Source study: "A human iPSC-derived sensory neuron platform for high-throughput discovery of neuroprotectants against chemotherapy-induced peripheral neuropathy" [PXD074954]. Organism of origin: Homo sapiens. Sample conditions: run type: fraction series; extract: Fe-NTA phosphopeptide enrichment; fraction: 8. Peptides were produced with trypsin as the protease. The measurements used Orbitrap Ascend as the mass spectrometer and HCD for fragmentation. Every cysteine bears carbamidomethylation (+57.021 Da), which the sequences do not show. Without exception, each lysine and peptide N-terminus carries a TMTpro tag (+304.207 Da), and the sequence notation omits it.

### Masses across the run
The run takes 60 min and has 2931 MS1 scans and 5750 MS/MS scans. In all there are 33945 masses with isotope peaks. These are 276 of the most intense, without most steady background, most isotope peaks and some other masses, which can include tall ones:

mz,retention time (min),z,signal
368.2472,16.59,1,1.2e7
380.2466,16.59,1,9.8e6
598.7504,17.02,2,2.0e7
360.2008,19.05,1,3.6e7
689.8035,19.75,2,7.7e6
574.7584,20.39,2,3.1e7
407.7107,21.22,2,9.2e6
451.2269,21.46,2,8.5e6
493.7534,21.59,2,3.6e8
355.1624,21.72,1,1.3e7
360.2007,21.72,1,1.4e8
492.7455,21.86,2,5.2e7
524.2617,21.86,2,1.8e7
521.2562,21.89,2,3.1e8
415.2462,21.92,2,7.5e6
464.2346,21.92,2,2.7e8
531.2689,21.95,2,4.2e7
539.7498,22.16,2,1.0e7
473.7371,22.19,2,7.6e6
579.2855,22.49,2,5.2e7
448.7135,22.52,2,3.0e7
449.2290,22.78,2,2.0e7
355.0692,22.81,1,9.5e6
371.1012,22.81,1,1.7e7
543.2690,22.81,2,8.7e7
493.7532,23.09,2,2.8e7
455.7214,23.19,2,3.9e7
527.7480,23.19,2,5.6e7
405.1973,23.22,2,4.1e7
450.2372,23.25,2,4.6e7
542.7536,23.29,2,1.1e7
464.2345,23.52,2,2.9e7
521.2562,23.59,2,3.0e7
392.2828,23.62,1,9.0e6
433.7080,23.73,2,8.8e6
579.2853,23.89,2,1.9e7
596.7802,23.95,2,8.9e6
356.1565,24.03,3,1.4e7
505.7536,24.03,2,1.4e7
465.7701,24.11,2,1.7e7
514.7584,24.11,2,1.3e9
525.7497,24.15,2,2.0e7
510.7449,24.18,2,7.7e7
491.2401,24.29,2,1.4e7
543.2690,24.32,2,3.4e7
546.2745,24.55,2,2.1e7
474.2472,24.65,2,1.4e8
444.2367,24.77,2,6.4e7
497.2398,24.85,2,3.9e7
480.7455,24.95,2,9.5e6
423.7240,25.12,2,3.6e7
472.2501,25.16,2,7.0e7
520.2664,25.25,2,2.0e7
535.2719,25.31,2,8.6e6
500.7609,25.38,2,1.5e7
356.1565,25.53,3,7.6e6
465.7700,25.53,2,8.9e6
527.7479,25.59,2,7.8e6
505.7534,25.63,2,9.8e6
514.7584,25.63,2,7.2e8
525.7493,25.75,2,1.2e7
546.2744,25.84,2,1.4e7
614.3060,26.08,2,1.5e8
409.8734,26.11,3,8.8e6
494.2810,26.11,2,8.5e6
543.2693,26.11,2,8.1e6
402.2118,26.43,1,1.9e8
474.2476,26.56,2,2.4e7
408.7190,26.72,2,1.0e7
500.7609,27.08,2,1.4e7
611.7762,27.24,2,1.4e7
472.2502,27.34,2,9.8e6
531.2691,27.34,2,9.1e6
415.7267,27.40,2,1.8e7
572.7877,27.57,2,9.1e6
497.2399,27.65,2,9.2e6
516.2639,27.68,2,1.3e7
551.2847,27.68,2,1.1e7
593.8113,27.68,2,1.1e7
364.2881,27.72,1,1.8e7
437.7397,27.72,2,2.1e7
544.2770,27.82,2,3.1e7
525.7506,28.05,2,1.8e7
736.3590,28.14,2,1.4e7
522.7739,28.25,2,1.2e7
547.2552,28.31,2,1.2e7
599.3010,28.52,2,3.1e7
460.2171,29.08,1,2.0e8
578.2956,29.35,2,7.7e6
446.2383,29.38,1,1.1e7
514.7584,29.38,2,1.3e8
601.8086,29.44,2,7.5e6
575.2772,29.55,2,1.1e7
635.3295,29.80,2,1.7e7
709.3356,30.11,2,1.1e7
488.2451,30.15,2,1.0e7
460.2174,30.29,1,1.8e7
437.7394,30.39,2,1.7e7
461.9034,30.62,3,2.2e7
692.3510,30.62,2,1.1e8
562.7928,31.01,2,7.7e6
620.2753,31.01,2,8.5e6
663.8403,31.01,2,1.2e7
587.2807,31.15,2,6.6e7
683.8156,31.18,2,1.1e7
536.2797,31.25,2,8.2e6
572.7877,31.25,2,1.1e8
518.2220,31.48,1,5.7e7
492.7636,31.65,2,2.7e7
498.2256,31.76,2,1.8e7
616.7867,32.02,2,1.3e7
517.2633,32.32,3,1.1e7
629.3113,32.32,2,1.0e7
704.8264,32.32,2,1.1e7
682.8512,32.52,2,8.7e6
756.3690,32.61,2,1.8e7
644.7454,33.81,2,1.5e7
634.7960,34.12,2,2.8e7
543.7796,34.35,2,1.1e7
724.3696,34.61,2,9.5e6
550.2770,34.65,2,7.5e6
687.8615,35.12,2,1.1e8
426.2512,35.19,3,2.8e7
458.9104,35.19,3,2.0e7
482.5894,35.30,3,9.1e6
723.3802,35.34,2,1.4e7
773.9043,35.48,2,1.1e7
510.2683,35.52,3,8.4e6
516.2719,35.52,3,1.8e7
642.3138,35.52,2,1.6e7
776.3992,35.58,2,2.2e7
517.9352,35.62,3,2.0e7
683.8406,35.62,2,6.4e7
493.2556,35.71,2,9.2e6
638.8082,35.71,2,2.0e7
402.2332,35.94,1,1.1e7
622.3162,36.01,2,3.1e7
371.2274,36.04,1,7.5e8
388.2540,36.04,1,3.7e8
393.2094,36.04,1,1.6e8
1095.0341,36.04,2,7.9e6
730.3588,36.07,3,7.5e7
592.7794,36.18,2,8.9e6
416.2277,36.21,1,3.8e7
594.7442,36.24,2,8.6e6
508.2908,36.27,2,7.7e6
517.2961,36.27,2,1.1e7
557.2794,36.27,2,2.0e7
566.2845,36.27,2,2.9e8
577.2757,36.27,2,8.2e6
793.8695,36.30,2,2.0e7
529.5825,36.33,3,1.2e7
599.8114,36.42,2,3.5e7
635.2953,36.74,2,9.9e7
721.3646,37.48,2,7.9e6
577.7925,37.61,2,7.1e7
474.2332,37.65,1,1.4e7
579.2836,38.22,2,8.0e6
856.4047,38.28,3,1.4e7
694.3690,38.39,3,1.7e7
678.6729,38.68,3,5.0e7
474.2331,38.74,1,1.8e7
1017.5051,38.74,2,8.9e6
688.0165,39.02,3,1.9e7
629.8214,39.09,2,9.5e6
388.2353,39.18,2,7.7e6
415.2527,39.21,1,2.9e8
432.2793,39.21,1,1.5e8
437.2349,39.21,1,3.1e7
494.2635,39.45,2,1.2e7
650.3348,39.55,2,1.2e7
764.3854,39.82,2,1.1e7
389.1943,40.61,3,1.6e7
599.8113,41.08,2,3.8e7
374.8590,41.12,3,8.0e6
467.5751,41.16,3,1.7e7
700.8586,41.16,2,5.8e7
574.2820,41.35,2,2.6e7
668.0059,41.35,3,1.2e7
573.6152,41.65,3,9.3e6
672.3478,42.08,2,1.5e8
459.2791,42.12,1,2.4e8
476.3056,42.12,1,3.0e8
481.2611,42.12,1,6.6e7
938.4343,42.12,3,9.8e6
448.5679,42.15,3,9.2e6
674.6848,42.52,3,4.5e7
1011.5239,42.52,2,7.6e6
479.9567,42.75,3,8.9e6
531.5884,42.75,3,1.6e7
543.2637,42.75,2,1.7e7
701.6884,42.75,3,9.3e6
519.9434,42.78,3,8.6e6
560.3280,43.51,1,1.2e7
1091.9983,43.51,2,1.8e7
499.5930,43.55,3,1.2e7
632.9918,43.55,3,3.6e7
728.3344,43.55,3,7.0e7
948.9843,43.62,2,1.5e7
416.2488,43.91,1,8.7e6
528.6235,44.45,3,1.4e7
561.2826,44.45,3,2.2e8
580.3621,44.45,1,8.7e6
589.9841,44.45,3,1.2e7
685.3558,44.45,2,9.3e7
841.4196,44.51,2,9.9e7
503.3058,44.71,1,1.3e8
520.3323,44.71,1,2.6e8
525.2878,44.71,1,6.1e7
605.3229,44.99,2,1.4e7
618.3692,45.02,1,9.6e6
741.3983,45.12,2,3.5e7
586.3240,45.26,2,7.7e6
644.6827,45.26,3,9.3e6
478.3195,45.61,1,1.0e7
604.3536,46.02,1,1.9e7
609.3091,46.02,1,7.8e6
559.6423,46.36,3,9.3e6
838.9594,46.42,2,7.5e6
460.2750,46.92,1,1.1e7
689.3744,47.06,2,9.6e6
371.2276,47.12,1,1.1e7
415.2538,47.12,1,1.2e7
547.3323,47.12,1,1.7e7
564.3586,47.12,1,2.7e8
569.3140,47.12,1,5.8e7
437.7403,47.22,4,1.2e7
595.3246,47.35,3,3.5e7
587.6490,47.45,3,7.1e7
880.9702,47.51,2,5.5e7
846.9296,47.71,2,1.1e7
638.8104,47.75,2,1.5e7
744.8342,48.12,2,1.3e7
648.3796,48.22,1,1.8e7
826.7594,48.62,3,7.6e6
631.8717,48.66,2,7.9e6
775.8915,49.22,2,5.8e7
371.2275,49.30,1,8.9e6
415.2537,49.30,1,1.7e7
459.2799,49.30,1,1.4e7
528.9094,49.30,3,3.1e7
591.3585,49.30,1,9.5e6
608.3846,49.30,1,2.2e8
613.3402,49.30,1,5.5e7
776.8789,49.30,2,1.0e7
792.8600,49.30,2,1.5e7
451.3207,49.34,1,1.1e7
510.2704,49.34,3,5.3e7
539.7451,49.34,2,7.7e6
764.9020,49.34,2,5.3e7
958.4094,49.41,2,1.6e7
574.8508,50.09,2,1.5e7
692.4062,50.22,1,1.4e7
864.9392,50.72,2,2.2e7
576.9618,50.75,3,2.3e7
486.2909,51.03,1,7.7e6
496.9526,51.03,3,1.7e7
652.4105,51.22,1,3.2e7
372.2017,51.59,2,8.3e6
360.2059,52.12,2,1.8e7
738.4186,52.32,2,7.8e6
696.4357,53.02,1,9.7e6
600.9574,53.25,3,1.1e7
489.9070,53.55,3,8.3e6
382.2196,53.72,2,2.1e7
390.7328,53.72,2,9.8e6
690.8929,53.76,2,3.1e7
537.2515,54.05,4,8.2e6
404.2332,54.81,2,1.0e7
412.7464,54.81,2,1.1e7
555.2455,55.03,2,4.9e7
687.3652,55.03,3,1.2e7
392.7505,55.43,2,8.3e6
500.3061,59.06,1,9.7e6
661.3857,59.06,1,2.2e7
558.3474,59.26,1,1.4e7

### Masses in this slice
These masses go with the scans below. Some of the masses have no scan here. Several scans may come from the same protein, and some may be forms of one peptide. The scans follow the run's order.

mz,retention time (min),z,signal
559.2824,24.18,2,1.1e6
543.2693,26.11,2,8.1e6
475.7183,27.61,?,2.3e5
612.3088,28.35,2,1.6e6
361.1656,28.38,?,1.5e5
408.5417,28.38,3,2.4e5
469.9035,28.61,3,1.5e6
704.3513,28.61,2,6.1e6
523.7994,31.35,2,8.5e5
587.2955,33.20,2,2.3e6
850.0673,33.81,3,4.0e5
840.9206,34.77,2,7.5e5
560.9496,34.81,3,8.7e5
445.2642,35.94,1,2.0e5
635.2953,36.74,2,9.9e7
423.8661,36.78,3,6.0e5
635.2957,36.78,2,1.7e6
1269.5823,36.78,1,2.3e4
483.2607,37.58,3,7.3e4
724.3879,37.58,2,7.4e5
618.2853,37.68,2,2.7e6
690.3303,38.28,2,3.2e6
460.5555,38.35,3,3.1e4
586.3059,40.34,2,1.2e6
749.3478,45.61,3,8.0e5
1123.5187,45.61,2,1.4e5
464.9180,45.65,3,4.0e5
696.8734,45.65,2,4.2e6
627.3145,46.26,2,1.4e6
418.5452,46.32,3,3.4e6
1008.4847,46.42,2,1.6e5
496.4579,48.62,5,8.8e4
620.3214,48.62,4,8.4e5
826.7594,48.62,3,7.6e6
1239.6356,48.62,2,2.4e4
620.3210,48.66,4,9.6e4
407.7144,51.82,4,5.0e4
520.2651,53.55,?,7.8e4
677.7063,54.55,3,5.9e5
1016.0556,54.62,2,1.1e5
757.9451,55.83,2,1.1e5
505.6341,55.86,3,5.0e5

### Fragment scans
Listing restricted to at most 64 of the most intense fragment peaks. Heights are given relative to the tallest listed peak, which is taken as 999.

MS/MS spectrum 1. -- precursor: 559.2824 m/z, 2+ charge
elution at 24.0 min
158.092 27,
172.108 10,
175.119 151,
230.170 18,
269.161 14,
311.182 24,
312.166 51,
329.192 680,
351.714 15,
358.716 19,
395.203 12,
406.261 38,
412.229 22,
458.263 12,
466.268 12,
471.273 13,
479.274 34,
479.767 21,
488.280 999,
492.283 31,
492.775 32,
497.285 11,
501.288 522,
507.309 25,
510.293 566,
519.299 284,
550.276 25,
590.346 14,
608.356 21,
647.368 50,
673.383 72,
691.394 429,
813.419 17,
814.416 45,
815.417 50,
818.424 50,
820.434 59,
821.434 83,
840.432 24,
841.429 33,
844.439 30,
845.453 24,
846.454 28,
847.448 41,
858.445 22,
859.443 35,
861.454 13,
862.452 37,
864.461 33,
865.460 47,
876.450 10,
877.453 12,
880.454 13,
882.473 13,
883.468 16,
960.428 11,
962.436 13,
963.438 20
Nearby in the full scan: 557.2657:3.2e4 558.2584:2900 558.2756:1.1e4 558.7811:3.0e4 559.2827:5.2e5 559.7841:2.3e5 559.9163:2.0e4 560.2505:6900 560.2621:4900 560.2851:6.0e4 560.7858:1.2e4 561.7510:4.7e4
Plausible peptides:
1. TTTT(ph)PGR (very likely)
Protein: High mobility group protein HMG-I/HMG-Y (HMGA1, P17096)
Fragment annotation:
y3	329.192
prec-H3PO4++	510.293
b4-H3PO4	691.394
y1	175.119
y3-NH3	312.166
b1	406.261
y1-NH3	158.092
prec-H2O++	550.276
b2	507.309
y3-H2O	311.182
y4-H3PO4	412.229
b3	608.356
b3-H2O	590.346

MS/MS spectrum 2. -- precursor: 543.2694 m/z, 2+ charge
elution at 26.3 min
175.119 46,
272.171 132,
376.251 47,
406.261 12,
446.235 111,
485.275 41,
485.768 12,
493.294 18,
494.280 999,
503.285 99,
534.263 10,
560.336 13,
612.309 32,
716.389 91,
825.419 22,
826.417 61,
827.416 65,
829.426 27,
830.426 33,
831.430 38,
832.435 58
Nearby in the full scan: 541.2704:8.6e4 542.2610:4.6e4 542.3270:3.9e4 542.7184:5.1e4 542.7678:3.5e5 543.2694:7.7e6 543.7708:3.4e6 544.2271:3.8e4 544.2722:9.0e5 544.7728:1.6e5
Plausible peptides:
1. APS(ph)PSSR (toss-up)
2. APSPSS(ph)R (long shot)
3. APSPS(ph)SR (long shot)
4. TSPGS(ph)PR (long shot)
Protein: Serine/arginine repetitive matrix protein 2 (SRRM2, Q9UQ35), if the peptide is right
Fragment annotation for the leading candidate:
prec-H3PO4++	494.280
y4	446.235
b1	376.251
y1	175.119
a3	612.309
prec-H2O++	534.263

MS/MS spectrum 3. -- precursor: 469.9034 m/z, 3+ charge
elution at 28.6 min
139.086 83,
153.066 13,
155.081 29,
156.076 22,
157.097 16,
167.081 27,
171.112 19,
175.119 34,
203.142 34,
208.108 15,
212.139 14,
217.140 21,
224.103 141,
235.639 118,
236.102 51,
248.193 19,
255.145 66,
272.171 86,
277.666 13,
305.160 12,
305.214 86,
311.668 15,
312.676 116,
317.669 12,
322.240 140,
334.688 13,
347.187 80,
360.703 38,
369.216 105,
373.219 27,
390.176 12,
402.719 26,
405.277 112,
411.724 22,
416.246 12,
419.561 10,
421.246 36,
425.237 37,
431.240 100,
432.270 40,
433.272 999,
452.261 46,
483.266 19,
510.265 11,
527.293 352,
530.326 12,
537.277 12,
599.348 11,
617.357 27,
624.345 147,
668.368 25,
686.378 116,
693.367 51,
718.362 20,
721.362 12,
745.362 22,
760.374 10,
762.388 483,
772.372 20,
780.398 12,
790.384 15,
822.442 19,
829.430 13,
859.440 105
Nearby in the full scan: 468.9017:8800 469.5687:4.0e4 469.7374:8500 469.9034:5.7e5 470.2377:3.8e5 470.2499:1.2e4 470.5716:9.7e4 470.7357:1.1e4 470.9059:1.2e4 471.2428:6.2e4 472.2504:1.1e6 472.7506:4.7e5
Plausible peptides:
1. QPSS(ph)PGPTPR (near certain)
Protein: Alpha-1-syntrophin (SNTA1, Q13424)
Fragment annotation:
b1	433.272
y5	527.293
y6	624.345
y4++	235.639
b4-H3PO4	686.378
y6++	312.676
a1	405.277
y2	272.171
whole tag	305.214
y7-H3PO4++	347.187
y2-NH3	255.145
y7-H3PO4	693.367
y4-H2O	452.261
y1	175.119
internal PG	155.081
b3	617.357
y3	373.219
y8-H3PO4	780.398
b2	530.326
b3-H2O	599.348
y5-NH3	510.265

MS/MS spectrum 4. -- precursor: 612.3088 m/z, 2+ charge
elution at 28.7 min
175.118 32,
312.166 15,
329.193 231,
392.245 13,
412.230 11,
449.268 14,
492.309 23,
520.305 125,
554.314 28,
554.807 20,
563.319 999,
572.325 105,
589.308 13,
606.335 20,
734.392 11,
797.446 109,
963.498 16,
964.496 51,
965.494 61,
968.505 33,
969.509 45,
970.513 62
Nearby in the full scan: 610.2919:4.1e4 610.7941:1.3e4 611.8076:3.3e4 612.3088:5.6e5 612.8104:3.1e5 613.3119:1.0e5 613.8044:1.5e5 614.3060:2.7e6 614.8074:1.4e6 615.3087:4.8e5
Plausible peptides:
1. SGAPPT(ph)PGR (near certain)
Protein: Cell death-inducing p53-target protein 1 (CDIP1, Q9H305)
Fragment annotation:
prec-H3PO4++	563.319
y3	329.193
b3	520.305
b6-H3PO4	797.446
y1	175.118
a3	492.309
y6-H3PO4	606.335
y3-NH3	312.166
b2	449.268
b1	392.245
y4-H3PO4	412.230
y8-H3PO4	734.392

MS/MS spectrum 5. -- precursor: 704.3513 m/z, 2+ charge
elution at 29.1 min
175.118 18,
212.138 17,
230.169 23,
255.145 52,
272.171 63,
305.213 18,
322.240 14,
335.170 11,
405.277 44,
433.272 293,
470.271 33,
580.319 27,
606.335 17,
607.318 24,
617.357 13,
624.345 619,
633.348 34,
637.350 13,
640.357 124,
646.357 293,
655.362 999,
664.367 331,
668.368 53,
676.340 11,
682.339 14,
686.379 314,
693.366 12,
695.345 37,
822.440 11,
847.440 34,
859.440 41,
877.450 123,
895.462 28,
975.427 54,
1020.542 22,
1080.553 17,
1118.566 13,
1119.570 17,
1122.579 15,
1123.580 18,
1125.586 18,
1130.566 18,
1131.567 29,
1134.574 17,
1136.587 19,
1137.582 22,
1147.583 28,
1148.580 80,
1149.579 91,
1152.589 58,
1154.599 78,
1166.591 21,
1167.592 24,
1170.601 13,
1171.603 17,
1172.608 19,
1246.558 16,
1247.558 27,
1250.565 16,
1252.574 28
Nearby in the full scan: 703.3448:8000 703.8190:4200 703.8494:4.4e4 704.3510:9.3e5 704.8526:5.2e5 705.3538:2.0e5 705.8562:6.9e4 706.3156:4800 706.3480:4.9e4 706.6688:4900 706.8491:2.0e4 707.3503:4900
Same neutral mass as scan 3, at another charge. Shared peaks include that scan's b1, b3, y1, y2 and y6.
Plausible peptides:
1. QPSS(ph)PGPTPR (near certain)
Protein: Alpha-1-syntrophin (SNTA1, Q13424)
Fragment annotation:
prec-H3PO4++	655.362
y6	624.345
b4-H3PO4	686.379
b1	433.272
y9-H3PO4	877.450
y2	272.171
y9	975.427
y2-NH3	255.145
a1	405.277
prec-H2O++	695.345
y4	470.271
y6-NH3	607.318
y1	175.118
whole tag	305.213
y6-H2O	606.335
b3	617.357
y7-H3PO4	693.366

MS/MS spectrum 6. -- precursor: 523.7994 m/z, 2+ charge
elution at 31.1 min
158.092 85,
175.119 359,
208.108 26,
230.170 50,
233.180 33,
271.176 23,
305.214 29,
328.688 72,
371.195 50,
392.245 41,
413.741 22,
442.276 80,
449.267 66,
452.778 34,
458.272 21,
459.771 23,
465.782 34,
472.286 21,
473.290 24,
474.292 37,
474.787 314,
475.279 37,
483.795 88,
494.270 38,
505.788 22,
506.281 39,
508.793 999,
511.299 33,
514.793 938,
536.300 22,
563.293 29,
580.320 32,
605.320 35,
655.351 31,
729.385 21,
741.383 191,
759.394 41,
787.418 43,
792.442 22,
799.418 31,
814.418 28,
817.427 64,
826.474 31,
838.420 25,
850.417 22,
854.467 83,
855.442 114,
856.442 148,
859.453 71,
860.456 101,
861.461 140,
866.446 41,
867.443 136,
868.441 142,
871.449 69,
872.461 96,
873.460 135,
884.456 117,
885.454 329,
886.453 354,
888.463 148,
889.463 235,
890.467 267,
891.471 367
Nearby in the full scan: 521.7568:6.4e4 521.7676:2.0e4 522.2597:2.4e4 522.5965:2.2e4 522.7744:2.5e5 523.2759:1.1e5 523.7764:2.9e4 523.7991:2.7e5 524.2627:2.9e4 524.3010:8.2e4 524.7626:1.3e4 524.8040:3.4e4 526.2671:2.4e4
Plausible peptides:
1. SGSS(-h2o)PGLR (very likely)
Protein: Serine/arginine repetitive matrix protein 2 (SRRM2, Q9UQ35)
Fragment annotation:
prec-H2O++	514.793
y1	175.119
b6-H2O	741.383
y1-NH3	158.092
b7-H2O	854.467
y4	442.276
b2	449.267
b1	392.245
b6	759.394
y5-NH3	494.270
b4	605.320
y5	511.299
y6-H2O	580.320
y7	655.351
whole tag	305.214
y2-NH3	271.176
b3	536.300

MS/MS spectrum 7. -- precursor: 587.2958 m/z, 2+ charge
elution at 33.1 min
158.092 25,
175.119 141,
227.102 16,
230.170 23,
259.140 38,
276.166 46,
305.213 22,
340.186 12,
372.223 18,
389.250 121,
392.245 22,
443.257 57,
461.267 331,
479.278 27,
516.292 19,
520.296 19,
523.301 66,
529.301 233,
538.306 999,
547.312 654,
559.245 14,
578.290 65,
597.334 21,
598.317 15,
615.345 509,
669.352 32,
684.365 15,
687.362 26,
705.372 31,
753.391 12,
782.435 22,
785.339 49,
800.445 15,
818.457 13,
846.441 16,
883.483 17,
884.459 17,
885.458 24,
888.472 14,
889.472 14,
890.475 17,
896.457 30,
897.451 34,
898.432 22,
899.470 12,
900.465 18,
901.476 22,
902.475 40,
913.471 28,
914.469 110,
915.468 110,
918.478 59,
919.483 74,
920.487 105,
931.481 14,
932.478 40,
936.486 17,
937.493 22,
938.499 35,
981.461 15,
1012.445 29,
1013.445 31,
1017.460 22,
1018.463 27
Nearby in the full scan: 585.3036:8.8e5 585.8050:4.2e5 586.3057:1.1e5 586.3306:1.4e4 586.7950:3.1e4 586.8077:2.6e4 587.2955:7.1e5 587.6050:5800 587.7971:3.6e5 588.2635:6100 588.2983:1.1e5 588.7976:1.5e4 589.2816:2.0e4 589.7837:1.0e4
Plausible peptides:
1. SS(ph)PELTR (near certain)
Protein: Serine/arginine repetitive matrix protein 2 (SRRM2, Q9UQ35)
Fragment annotation:
prec-H3PO4++	538.306
y5	615.345
b2-H3PO4	461.267
y1	175.119
y3	389.250
prec-H2O++	578.290
b4	785.339
y2	276.166
y2-NH3	259.140
b4-H3PO4	687.362
y1-NH3	158.092
whole tag	305.213
b1	392.245
y5-H2O	597.334
y3-NH3	372.223
internal PE	227.102
y6-H3PO4	684.365
b5-H3PO4	800.445
y5-NH3	598.317
b6-H2O	981.461
b2	559.245
internal PEL	340.186

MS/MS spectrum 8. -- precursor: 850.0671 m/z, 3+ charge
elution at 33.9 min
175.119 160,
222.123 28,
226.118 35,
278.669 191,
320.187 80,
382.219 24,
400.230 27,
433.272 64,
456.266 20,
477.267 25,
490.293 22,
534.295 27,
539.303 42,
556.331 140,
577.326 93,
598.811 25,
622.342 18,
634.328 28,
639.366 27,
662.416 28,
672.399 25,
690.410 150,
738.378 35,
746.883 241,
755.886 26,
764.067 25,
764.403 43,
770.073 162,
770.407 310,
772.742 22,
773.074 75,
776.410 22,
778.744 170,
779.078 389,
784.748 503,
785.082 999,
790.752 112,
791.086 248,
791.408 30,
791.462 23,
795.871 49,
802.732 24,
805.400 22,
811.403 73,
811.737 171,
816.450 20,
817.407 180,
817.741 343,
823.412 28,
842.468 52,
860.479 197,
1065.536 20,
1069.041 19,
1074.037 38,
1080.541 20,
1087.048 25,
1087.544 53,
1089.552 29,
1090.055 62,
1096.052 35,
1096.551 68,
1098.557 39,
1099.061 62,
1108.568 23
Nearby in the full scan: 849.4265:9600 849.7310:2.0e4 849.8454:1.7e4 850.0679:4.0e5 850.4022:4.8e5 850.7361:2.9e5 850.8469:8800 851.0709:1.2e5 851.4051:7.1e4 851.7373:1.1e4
Plausible peptides:
1. QGSITS(ph)PQANEQSVT(ph)PQRR (near certain)
Protein: Serine/arginine repetitive matrix protein 2 (SRRM2, Q9UQ35)
Fragment annotation:
prec-H3PO4+++ M+1	817.741
y13-H3PO4++	746.883
b6-H3PO4	860.479
y4++	278.669
prec-H3PO4+++	817.407
y1	175.119
b4	690.410
y4	556.331
b3	577.326
y5-H3PO4++	320.187
b1	433.272
y13++	795.871
y4-NH3	539.303
y11-H3PO4++	634.328
a4	662.416
y5-H3PO4	639.366
y8-H3PO4++	477.267
b4-H2O	672.399
y10-H3PO4++	598.811
internal PQR	382.219
b5	791.462
b2	490.293

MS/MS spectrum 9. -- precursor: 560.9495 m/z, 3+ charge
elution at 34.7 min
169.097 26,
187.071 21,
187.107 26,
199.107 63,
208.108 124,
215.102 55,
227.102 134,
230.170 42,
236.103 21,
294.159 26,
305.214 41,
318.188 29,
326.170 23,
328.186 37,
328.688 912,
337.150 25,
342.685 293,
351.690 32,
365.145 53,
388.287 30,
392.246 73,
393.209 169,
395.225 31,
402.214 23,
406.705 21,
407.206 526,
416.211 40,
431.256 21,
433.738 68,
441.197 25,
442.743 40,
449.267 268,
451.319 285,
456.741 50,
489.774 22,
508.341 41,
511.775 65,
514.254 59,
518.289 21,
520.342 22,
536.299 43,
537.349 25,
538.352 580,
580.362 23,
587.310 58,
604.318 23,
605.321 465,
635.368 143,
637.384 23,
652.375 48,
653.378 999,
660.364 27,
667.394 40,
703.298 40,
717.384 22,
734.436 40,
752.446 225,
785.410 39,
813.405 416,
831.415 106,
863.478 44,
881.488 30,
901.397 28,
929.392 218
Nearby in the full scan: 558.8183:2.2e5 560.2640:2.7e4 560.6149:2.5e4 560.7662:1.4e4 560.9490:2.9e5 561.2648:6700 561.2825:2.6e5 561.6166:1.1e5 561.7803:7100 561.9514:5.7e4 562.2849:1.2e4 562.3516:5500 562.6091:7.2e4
Plausible peptides:
1. SGSS(ph)PEVDSK (near certain)
Protein: Serine/arginine repetitive matrix protein 2 (SRRM2, Q9UQ35)
Fragment annotation:
y3	653.378
y2	538.352
b4-H3PO4	605.321
y1	451.319
b2	449.267
y4	752.446
b6	929.392
y3-H2O	635.368
internal PE	227.102
b6-H3PO4	831.415
b1	392.246
internal PE-CO	199.107
internal VD	215.102
y5-H2O	863.478
b3	536.299
whole tag	305.214
b4	703.298
y4-H2O	734.436
y5	881.488
y3-H2O++	318.188
a6	901.397
internal VD-CO	187.107
internal PEVD	441.197
internal PEV	326.170
y6++	489.774
y2-H2O	520.342
b2-H2O	431.256
b3-H2O	518.289

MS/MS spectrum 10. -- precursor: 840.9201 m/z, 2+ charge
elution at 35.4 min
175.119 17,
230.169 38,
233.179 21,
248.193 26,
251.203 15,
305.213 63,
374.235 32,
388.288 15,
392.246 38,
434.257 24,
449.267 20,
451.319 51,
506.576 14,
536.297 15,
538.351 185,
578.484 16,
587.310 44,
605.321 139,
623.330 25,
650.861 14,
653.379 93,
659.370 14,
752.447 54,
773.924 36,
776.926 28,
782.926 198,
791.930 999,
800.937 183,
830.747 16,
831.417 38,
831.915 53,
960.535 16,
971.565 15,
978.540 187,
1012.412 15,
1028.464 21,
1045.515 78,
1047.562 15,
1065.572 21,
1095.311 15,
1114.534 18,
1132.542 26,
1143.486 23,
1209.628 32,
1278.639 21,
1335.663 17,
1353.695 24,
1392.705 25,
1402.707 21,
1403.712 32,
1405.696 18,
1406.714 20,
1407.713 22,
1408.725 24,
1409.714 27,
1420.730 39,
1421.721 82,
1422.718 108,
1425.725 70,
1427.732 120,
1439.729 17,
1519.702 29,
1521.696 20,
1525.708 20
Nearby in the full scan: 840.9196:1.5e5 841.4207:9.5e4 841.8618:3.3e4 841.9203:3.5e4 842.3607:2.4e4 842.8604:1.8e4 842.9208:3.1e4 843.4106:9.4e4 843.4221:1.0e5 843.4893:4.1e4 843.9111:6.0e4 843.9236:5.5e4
The same neutral mass as scan 9, at another charge. Recurring here: scan 9's b1, b2, b3, y1, y2, y3 and y4.
Plausible peptides:
1. SGSS(ph)PEVDSK (very likely)
Protein: Serine/arginine repetitive matrix protein 2 (SRRM2, Q9UQ35)
Fragment annotation:
prec-H3PO4++	791.930
y6	978.540
y2	538.351
b4-H3PO4	605.321
y3	653.379
b8-H3PO4	1045.515
whole tag	305.213
y4	752.447
prec-H2O++	831.915
y1	451.319
b1	392.246
b6-H3PO4	831.417
b9-H3PO4	1132.542
b8	1143.486
b7	1028.464
b2	449.267
y6-H2O	960.535
b3	536.297
y7-H3PO4	1047.562

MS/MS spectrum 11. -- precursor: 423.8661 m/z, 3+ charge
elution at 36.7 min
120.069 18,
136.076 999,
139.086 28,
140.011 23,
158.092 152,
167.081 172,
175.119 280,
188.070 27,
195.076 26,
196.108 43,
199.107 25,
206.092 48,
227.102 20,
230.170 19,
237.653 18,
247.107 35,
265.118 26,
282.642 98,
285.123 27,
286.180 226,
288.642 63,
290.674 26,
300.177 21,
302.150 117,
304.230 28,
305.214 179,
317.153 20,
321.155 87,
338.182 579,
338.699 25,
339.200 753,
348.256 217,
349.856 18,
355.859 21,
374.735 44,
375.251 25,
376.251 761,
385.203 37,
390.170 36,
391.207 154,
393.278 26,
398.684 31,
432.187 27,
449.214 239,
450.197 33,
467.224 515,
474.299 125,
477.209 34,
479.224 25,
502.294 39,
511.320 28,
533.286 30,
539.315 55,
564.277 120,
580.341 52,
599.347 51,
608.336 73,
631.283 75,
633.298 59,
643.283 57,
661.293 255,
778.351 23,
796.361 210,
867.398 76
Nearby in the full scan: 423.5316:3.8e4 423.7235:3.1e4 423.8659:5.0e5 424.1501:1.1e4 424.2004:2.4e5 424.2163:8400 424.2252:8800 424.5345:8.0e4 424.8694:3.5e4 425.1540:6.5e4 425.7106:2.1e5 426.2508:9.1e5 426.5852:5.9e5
Plausible peptides:
1. AYS(ph)PEYR (near certain)
Protein: Tight junction protein 2 (TJP2, Q9UDY2)
Fragment annotation:
immonium Y	136.076
b1	376.251
y2	338.182
y3	467.224
y1	175.119
y3-H2O	449.214
a1	348.256
y6-H3PO4	796.361
whole tag	305.214
prec-H3PO4+++	391.207
y1-NH3	158.092
y4	564.277
y4++	282.642
y2-NH3	321.155
b3-H3PO4	608.336
y5-H3PO4	633.298
b2	539.315
y3-NH3	450.197
y6-H3PO4++	398.684
a2	511.320
internal PE-CO	199.107
internal PE	227.102
y5-H3PO4++	317.153

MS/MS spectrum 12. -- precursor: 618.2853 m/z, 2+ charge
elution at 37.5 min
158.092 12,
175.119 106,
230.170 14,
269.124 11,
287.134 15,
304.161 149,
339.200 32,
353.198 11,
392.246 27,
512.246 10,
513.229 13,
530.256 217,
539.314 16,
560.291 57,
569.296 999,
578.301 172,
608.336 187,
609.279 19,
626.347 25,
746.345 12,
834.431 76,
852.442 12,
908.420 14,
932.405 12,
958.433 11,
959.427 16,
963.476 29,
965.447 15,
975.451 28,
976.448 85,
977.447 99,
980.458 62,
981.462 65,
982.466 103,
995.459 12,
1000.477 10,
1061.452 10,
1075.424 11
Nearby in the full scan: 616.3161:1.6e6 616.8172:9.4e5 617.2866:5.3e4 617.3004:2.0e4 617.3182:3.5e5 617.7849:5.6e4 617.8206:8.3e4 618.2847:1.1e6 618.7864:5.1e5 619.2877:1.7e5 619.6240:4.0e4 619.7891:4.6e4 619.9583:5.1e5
Plausible peptides:
1. SFS(ph)PEER (near certain)
Protein: Tight junction protein 2 (TJP2, Q9UDY2)
Fragment annotation:
prec-H3PO4++	569.296
y4	530.256
b3-H3PO4	608.336
y2	304.161
y1	175.119
b5-H3PO4	834.431
b6-H3PO4	963.476
b1	392.246
prec-H2O++	609.279
b2	539.314
y2-NH3	287.134
y4-NH3	513.229
y6-H3PO4	746.345
y1-NH3	158.092
b5	932.405
y4-H2O	512.246
b6	1061.452

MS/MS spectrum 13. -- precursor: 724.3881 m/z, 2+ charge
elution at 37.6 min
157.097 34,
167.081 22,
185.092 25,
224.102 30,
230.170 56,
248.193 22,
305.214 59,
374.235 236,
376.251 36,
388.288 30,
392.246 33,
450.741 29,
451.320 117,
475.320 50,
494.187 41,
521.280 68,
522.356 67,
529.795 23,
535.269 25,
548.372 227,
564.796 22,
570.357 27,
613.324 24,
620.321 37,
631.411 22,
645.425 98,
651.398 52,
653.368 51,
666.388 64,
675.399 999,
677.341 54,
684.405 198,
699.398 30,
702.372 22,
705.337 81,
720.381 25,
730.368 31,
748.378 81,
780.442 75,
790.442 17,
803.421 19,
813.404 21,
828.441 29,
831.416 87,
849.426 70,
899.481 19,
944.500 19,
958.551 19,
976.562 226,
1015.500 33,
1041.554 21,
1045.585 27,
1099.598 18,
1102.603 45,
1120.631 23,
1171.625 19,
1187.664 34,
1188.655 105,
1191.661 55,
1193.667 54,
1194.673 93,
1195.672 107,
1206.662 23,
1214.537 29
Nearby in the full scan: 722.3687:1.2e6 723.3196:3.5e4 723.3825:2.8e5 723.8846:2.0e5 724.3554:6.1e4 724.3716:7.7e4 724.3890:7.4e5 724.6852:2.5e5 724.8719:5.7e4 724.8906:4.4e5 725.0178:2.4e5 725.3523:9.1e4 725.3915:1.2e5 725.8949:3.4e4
Plausible peptides:
1. S(ph)PVEEAK (near certain)
Protein: Neurofilament medium polypeptide (NEFM, P07197)
Fragment annotation:
prec-H3PO4++	675.399
y6	976.562
y1	451.320
y4	780.442
y2	522.356
whole tag	305.214
y3	651.398
b4-H3PO4	699.398
b5-H3PO4	828.441
b3-H3PO4	570.357
y6-H2O	958.551
b6-H3PO4	899.481

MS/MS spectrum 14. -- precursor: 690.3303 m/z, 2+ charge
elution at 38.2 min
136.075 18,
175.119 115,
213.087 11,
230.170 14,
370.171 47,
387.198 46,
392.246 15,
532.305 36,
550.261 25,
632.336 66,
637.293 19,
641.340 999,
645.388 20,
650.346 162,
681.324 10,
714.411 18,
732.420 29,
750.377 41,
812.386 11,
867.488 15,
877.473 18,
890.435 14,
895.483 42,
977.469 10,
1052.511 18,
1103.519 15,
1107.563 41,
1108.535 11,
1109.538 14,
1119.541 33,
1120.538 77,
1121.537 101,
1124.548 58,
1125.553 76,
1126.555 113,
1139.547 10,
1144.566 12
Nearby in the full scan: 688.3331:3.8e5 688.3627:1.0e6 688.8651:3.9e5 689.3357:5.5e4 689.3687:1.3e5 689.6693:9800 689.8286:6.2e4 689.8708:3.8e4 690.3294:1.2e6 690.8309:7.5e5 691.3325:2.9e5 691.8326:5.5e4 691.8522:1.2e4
Plausible peptides:
1. SAS(ph)LSYPDR (very likely)
Protein: Metal transporter CNNM4 (CNNM4, Q6P4Q7)
Fragment annotation:
prec-H3PO4++	641.340
y1	175.119
y3-NH3	370.171
y3	387.198
b6-H3PO4	895.483
b8-H3PO4	1107.563
y6	750.377
b3-H3PO4	532.305
b5-H3PO4	732.420
y4	550.261
b4-H3PO4	645.388
y5	637.293
immonium Y	136.075
b1	392.246
y8-H3PO4	890.435
b5-H2O	812.386
internal PD	213.087
prec-H2O++	681.324

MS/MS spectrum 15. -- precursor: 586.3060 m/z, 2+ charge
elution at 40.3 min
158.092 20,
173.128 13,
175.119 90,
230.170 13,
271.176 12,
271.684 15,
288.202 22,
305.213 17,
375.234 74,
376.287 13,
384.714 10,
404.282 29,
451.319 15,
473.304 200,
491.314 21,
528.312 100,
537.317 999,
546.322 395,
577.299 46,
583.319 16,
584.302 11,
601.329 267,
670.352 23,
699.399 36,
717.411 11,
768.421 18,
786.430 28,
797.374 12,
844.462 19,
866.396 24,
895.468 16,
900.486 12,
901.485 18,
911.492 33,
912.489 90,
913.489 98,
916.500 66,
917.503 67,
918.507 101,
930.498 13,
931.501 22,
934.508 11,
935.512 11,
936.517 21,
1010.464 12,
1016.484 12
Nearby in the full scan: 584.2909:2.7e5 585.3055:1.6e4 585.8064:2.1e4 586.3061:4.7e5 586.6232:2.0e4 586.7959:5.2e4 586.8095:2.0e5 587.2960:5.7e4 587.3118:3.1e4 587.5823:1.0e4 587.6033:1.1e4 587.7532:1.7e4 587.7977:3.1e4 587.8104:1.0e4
Plausible peptides:
1. VS(ph)PESIR (near certain)
Protein: Protein turtle homolog B (IGSF9B, Q9UPX0)
Fragment annotation:
prec-H3PO4++	537.317
y5	601.329
b2-H3PO4	473.304
y1	175.119
y3	375.234
prec-H2O++	577.299
b4-H3PO4	699.399
b1	404.282
b5-H3PO4	786.430
b5-H2O	866.396
y6-H3PO4	670.352
y2	288.202
y1-NH3	158.092
whole tag	305.213
y5-H2O	583.319
a1	376.287
y2-NH3	271.176
b4	797.374
y5-NH3	584.302

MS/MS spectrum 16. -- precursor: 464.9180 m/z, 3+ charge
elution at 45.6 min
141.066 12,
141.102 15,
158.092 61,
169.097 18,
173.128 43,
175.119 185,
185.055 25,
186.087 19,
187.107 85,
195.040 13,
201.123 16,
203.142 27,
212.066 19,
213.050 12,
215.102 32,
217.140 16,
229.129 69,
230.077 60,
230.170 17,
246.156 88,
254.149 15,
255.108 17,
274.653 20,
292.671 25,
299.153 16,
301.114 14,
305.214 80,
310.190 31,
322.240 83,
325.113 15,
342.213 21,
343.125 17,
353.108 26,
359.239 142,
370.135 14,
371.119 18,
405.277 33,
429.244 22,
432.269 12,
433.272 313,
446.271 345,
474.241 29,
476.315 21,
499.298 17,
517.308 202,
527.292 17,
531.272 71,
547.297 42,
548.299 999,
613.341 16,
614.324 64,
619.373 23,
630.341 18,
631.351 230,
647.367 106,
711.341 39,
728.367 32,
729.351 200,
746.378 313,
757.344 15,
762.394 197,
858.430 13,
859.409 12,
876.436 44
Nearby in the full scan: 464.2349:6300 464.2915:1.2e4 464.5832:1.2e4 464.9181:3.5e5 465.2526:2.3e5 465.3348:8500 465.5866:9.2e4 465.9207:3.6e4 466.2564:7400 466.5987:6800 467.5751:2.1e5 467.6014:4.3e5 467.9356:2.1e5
Plausible peptides:
1. QDVDNASLAR (near certain)
Protein: Vimentin (VIM, P08670)
Fragment annotation:
b2	548.299
y4	446.271
b1	433.272
y7	746.378
y6	631.351
y5	517.308
y7-NH3	729.351
b4	762.394
y1	175.119
y3	359.239
b3	647.367
y2	246.156
internal DV-CO	187.107
whole tag	305.214
b2-NH3	531.272
y2-NH3	229.129
y6-NH3	614.324
y1-NH3	158.092
internal DN	230.077
b5	876.436
internal SL-CO	173.128
a1	405.277
internal DV	215.102
y7-H2O	728.367
a3	619.373
y4-NH3	429.244
y3-NH3	342.213
internal NA	186.087
b3-NH3	630.341
y5-H2O	499.298
y6-H2O	613.341
internal SL	201.123
internal DNA	301.114
b5-H2O	858.430
b5-NH3	859.409

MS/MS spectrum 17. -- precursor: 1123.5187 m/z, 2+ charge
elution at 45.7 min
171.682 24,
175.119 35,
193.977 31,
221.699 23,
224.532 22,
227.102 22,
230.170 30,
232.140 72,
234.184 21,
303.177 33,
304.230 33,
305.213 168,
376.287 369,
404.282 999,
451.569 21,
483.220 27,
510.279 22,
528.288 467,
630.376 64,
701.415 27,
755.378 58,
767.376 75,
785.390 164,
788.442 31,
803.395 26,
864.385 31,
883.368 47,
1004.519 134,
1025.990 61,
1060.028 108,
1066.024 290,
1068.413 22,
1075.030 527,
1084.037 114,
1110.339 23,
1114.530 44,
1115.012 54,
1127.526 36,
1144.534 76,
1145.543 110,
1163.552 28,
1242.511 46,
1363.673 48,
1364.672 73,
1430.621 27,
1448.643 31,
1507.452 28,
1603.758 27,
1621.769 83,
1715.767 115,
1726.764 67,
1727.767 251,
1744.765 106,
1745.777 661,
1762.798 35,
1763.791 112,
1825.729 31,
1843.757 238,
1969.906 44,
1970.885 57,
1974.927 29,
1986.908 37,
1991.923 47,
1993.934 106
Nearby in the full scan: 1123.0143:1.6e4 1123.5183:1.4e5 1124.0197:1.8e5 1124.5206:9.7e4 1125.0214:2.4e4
Plausible peptides:
1. VPEASSEPFDTSS(ph)PQAGR (very likely)
2. VPEASSEPFDTS(ph)SPQAGR (long shot)
Positional isomers that this scan does not fully resolve.
Protein: Zinc fingers and homeoboxes protein 3 (ZHX3, Q9H4I2)
Fragment annotation for the leading candidate:
b1	404.282
y5	528.288
a1	376.287
whole tag	305.213
y8-H3PO4	785.390
b7	1004.519
y17-H3PO4	1744.765
y11-H3PO4	1144.534
b10 M+1	1364.672
y2	232.140
b3	630.376
prec-NH3++	1115.012
b10	1363.673
y8	883.368
y11	1242.511
y1	175.119
y3	303.177
y17-NH3	1825.729
b5	788.442
b4	701.415
internal PE	227.102

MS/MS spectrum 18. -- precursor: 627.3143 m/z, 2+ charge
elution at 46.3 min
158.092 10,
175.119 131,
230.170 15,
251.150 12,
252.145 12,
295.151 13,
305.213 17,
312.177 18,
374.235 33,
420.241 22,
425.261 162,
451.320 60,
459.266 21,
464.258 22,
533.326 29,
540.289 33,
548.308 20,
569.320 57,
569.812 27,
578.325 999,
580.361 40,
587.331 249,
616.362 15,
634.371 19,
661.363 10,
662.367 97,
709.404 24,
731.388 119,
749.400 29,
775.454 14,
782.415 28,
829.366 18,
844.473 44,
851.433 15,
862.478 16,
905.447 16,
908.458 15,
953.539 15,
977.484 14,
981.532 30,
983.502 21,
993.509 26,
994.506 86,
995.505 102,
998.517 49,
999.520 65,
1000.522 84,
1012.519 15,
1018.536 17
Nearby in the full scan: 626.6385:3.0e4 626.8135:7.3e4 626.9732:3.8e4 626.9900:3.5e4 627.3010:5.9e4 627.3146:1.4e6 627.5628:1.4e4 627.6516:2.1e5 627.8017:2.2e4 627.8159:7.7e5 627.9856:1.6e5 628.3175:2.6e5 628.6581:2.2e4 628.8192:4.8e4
Plausible peptides:
1. S(ph)IEDLHR (very likely)
2. S(ph)LEDIHR (long shot)
Mass alone cannot separate the I and L versions.
Protein: Formin-like protein 2 (FMNL2, Q96PY5) (or a close relative)
Fragment annotation for the leading candidate:
prec-H3PO4++	578.325
y3	425.261
y1	175.119
b4-H3PO4	731.388
b5-H3PO4	844.473
y4	540.289
b6-H3PO4	981.532
y6	782.415
b4	829.366
y2	312.177
whole tag	305.213
b3-H3PO4	616.362
y2-NH3	295.151
internal LH	251.150
y1-NH3	158.092

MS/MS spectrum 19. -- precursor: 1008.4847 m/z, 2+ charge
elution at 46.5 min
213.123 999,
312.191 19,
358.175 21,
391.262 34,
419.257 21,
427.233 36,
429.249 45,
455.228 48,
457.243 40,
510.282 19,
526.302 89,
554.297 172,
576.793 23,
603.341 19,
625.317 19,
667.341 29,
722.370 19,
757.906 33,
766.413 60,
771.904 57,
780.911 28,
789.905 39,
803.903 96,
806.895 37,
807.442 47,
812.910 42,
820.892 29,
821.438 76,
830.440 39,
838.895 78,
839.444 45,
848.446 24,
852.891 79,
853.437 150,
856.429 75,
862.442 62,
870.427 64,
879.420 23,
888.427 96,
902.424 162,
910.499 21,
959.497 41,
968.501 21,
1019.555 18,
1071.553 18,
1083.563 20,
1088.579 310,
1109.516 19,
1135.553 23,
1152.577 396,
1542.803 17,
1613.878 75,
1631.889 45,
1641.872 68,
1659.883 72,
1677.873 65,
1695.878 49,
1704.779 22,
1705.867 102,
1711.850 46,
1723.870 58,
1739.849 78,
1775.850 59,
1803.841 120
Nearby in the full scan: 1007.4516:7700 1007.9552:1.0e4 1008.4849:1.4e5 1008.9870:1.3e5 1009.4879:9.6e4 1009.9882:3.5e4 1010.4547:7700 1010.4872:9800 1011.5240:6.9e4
Plausible peptides:
1. NM(ox)TPYRS(ph)PPPYVPP (near certain)
Protein: Dystroglycan 1 (DAG1, Q14118)
Fragment annotation:
y2	213.123
b7-H3PO4	1152.577
internal PPPYV	554.297
b12++	902.424
b12-H3PO4++	853.437
b12	1803.841
b12-H3PO4	1705.867
b11-H3PO4++	803.903
b11++	852.891
b12-CH4SO	1739.849
y7	766.413
a12	1775.850
internal PPPY	455.228
prec-H3PO4++	959.497
y4-H2O	457.243
a1	391.262
b3	667.341
b7-H3PO4++	576.793
b11	1704.779
b1	419.257
internal PPY	358.175
b6	1083.563
b8-H3PO4++	625.317
y3	312.191
b3-CH4SO	603.341
b10-H3PO4++	722.370
b6-CH4SO	1019.555

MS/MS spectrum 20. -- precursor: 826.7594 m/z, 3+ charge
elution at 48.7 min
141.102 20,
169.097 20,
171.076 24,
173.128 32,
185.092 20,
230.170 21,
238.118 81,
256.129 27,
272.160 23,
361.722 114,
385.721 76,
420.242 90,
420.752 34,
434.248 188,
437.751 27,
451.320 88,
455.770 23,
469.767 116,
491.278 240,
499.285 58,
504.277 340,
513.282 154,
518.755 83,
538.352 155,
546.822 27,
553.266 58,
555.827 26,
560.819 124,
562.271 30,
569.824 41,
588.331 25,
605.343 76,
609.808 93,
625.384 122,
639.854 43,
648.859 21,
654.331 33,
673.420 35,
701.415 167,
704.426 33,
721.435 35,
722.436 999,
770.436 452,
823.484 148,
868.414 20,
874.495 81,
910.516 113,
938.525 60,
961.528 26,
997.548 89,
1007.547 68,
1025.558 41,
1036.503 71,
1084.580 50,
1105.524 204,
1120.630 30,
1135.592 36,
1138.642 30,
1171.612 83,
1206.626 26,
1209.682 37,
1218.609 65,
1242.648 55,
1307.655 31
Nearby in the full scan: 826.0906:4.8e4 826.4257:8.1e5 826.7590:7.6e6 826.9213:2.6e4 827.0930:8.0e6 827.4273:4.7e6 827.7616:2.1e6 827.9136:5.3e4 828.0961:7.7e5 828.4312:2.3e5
Plausible peptides:
1. DAPIS(ph)PASIASSSSTPSSK (near certain)
Protein: Transducin-like enhancer protein 4 (TLE4, Q04727)
Fragment annotation:
y4	722.436
b5-H3PO4	770.436
b2	491.278
b8-H2O	1105.524
b4	701.415
y2	538.352
y5	823.484
y3	625.384
y4++	361.722
y6	910.516
b1	420.242
y7	997.548
y1	451.320
y9	1171.612
internal PAS-H2O	238.118
b7	1036.503
b9-H2O	1218.609
b7-H3PO4	938.525
y10	1242.648
y8	1084.580
b8-H3PO4	1025.558
b10-H3PO4	1209.682
a4	673.420
y4-H2O	704.426
b10	1307.655
b9-H3PO4	1138.642
internal PAS	256.129
b3	588.331
internal ASI	272.160
b5	868.414
internal AP	169.097
internal PS	185.092
internal AP-CO	141.102

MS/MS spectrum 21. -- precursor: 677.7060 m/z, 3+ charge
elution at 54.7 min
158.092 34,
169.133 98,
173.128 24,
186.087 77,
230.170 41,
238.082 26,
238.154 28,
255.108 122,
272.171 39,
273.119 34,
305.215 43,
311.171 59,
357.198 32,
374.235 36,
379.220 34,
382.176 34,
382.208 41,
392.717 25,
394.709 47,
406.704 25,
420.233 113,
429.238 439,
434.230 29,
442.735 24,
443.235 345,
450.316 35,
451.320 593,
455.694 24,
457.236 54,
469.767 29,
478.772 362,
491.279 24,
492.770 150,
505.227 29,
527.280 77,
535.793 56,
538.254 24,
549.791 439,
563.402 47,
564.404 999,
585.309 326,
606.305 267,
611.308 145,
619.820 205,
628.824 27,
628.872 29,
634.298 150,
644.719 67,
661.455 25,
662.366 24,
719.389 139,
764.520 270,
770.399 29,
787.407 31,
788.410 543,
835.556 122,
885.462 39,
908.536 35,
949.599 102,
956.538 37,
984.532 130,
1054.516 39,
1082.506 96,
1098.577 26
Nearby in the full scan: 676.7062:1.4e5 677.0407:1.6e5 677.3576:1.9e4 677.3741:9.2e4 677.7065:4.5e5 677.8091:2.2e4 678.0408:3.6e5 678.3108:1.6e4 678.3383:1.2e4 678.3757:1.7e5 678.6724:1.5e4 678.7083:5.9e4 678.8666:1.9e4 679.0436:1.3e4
Plausible peptides:
1. DADLS(ph)PVNASIIK (near certain)
Protein: Multiple PDZ domain protein (MPDZ, O75970)
Fragment annotation:
y2	564.404
y1	451.320
b5-H3PO4	788.410
y4	764.520
b3	606.305
b4	719.389
b7-H3PO4	984.532
y5	835.556
internal NAS-H2O	255.108
y6	949.599
b7	1082.506
internal NA	186.087
internal PVN	311.171
whole tag	305.215
internal PVNA	382.208
a7	1054.516
b6-H3PO4	885.462
internal NA-CO	158.092
internal NAS	273.119
b8-H3PO4	1098.577
b2	491.279

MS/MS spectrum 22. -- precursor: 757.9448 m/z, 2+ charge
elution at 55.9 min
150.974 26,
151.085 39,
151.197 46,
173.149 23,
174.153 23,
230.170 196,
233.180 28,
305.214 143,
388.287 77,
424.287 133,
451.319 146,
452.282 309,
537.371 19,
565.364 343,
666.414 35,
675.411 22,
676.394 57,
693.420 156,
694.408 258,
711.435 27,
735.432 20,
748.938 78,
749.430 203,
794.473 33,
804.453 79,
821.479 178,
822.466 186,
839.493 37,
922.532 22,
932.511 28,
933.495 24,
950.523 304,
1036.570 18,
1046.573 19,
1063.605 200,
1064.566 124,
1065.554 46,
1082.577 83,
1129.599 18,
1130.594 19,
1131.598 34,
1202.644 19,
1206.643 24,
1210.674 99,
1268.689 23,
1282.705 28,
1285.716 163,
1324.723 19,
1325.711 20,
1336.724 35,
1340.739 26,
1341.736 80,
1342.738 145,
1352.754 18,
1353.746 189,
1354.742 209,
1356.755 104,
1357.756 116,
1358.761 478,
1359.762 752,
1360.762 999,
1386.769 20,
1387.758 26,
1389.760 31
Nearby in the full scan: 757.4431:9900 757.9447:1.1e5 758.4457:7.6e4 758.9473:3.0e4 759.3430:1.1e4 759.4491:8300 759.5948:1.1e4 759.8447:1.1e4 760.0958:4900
Plausible peptides:
1. FLEQQNK (likely)
Protein: Vimentin (VIM, P08670) (or a close relative), if the peptide is right
Fragment annotation:
b2	565.364
b1	452.282
b5	950.523
b3	694.408
prec-NH3++	749.430
y6	1063.605
b4	822.466
y4	821.479
y3	693.420
y1	451.319
whole tag	305.214
a1	424.287
b6	1064.566
b4-H2O	804.453
prec-H2O++	748.938
b3-H2O	676.394
a3	666.414
a4	794.473
b5-H2O	932.511
b5-NH3	933.495
y3-H2O	675.411
a5	922.532
a2	537.371
a6	1036.570

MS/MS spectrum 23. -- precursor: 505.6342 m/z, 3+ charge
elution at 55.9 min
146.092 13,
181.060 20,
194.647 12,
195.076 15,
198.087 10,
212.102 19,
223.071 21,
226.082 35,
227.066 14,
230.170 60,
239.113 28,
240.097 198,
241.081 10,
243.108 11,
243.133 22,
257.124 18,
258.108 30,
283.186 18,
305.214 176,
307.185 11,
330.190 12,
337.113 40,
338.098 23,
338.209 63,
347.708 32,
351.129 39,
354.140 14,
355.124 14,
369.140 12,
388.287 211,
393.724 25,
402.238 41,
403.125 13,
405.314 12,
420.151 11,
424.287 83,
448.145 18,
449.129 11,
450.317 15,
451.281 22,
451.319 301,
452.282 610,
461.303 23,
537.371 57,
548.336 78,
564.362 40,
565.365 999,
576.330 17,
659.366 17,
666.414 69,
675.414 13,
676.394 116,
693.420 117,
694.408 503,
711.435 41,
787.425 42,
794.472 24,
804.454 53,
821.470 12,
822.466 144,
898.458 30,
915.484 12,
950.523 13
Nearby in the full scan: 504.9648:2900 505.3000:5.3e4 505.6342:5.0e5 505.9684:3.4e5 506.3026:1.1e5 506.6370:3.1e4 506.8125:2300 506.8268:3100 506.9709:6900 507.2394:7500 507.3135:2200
Plausible peptides:
1. FLEQQNK (very likely)
Protein: Vimentin (VIM, P08670) (or a close relative)
Fragment annotation:
b2	565.365
b1	452.282
b3	694.408
y1	451.319
internal EQ-H2O	240.097
whole tag	305.214
b4	822.466
y3	693.420
b3-H2O	676.394
a1	424.287
y2-NH3	548.336
a3	666.414
a2	537.371
b4-H2O	804.454
internal EQ	258.108
a4	794.472
internal LE	243.133
internal QQ	257.124
y2++	283.186
y3-H2O	675.414
b5	950.523
internal QN	243.108

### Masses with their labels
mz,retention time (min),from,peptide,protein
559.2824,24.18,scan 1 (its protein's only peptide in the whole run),TTTT(ph)PGR,HMGA1 (rests on one peptide)
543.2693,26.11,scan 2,APS(ph)PSSR (only a guess),"SRRM2, if the peptide is right"
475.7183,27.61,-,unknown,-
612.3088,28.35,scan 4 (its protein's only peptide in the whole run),SGAPPT(ph)PGR,CDIP1 (rests on one peptide)
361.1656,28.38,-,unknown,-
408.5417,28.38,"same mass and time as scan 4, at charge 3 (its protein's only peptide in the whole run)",SGAPPT(ph)PGR,CDIP1 (rests on one peptide)
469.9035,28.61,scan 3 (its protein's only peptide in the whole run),QPSS(ph)PGPTPR,SNTA1 (rests on one peptide)
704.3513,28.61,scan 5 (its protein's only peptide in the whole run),QPSS(ph)PGPTPR,SNTA1 (rests on one peptide)
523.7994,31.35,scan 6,SGSS(-h2o)PGLR,SRRM2
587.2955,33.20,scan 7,SS(ph)PELTR,SRRM2
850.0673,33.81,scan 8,QGSITS(ph)PQANEQSVT(ph)PQRR,SRRM2
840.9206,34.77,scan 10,SGSS(ph)PEVDSK,SRRM2
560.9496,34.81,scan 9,SGSS(ph)PEVDSK,SRRM2
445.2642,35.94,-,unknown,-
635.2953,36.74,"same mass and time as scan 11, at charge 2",AYS(ph)PEYR,TJP2
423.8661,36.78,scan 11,AYS(ph)PEYR,TJP2
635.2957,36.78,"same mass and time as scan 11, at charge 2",AYS(ph)PEYR,TJP2
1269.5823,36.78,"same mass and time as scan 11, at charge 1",AYS(ph)PEYR,TJP2
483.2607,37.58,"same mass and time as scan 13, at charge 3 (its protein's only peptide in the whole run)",S(ph)PVEEAK,NEFM (rests on one peptide)
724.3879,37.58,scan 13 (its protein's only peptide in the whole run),S(ph)PVEEAK,NEFM (rests on one peptide)
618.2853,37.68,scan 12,SFS(ph)PEER,TJP2
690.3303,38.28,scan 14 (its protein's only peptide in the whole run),SAS(ph)LSYPDR,CNNM4 (rests on one peptide)
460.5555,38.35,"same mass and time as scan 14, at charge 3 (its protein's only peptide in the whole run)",SAS(ph)LSYPDR,CNNM4 (rests on one peptide)
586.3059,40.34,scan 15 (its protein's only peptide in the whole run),VS(ph)PESIR,IGSF9B (rests on one peptide)
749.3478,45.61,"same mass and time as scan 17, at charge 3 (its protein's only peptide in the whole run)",VPEASSEPFDTSS(ph)PQAGR (site uncertain),ZHX3 (rests on one peptide)
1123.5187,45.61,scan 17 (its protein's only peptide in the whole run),VPEASSEPFDTSS(ph)PQAGR (site uncertain),ZHX3 (rests on one peptide)
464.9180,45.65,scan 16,QDVDNASLAR,VIM
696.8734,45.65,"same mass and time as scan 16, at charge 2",QDVDNASLAR,VIM
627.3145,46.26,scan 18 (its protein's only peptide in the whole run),S(ph)IEDLHR,FMNL2 (or a close relative) (rests on one peptide)
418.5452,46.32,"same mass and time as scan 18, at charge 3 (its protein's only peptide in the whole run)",S(ph)IEDLHR,FMNL2 (or a close relative) (rests on one peptide)
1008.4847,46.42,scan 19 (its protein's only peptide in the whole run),NM(ox)TPYRS(ph)PPPYVPP,DAG1 (rests on one peptide)
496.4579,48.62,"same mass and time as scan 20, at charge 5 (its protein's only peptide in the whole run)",DAPIS(ph)PASIASSSSTPSSK,TLE4 (rests on one peptide)
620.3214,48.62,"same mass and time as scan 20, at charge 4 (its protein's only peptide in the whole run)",DAPIS(ph)PASIASSSSTPSSK,TLE4 (rests on one peptide)
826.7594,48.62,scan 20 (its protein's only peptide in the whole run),DAPIS(ph)PASIASSSSTPSSK,TLE4 (rests on one peptide)
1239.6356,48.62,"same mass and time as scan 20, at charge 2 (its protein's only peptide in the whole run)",DAPIS(ph)PASIASSSSTPSSK,TLE4 (rests on one peptide)
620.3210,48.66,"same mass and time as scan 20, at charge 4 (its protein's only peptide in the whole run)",DAPIS(ph)PASIASSSSTPSSK,TLE4 (rests on one peptide)
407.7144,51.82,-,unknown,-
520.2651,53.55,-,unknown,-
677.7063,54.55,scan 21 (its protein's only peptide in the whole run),DADLS(ph)PVNASIIK,MPDZ (rests on one peptide)
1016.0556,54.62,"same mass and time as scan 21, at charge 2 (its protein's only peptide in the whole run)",DADLS(ph)PVNASIIK,MPDZ (rests on one peptide)
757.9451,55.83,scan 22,FLEQQNK (uncertain),"VIM (or a close relative), if the peptide is right"
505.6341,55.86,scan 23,FLEQQNK,VIM (or a close relative)

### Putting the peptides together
- Scans 6, 7, 8, 9 and 10: 4 peptides of Serine/arginine repetitive matrix protein 2 (SRRM2, Q9UQ35). These scans cover residues 852-870, 1441-1448, 1579-1588 and 1693-1699 of its 2752 residues. Scan 2 may belong here too.
- Scans 11 and 12: 2 peptides of Tight junction protein 2 (TJP2, Q9UDY2). These scans cover residues 264-270 and 413-419 of its 1190 residues.
- Scans 16 and 23: 2 peptides of Vimentin (VIM, P08670). These scans cover residues 123-129 and 208-217 of its 466 residues. 1 of the peptides could also come from a close relative. Scan 22 may belong here too.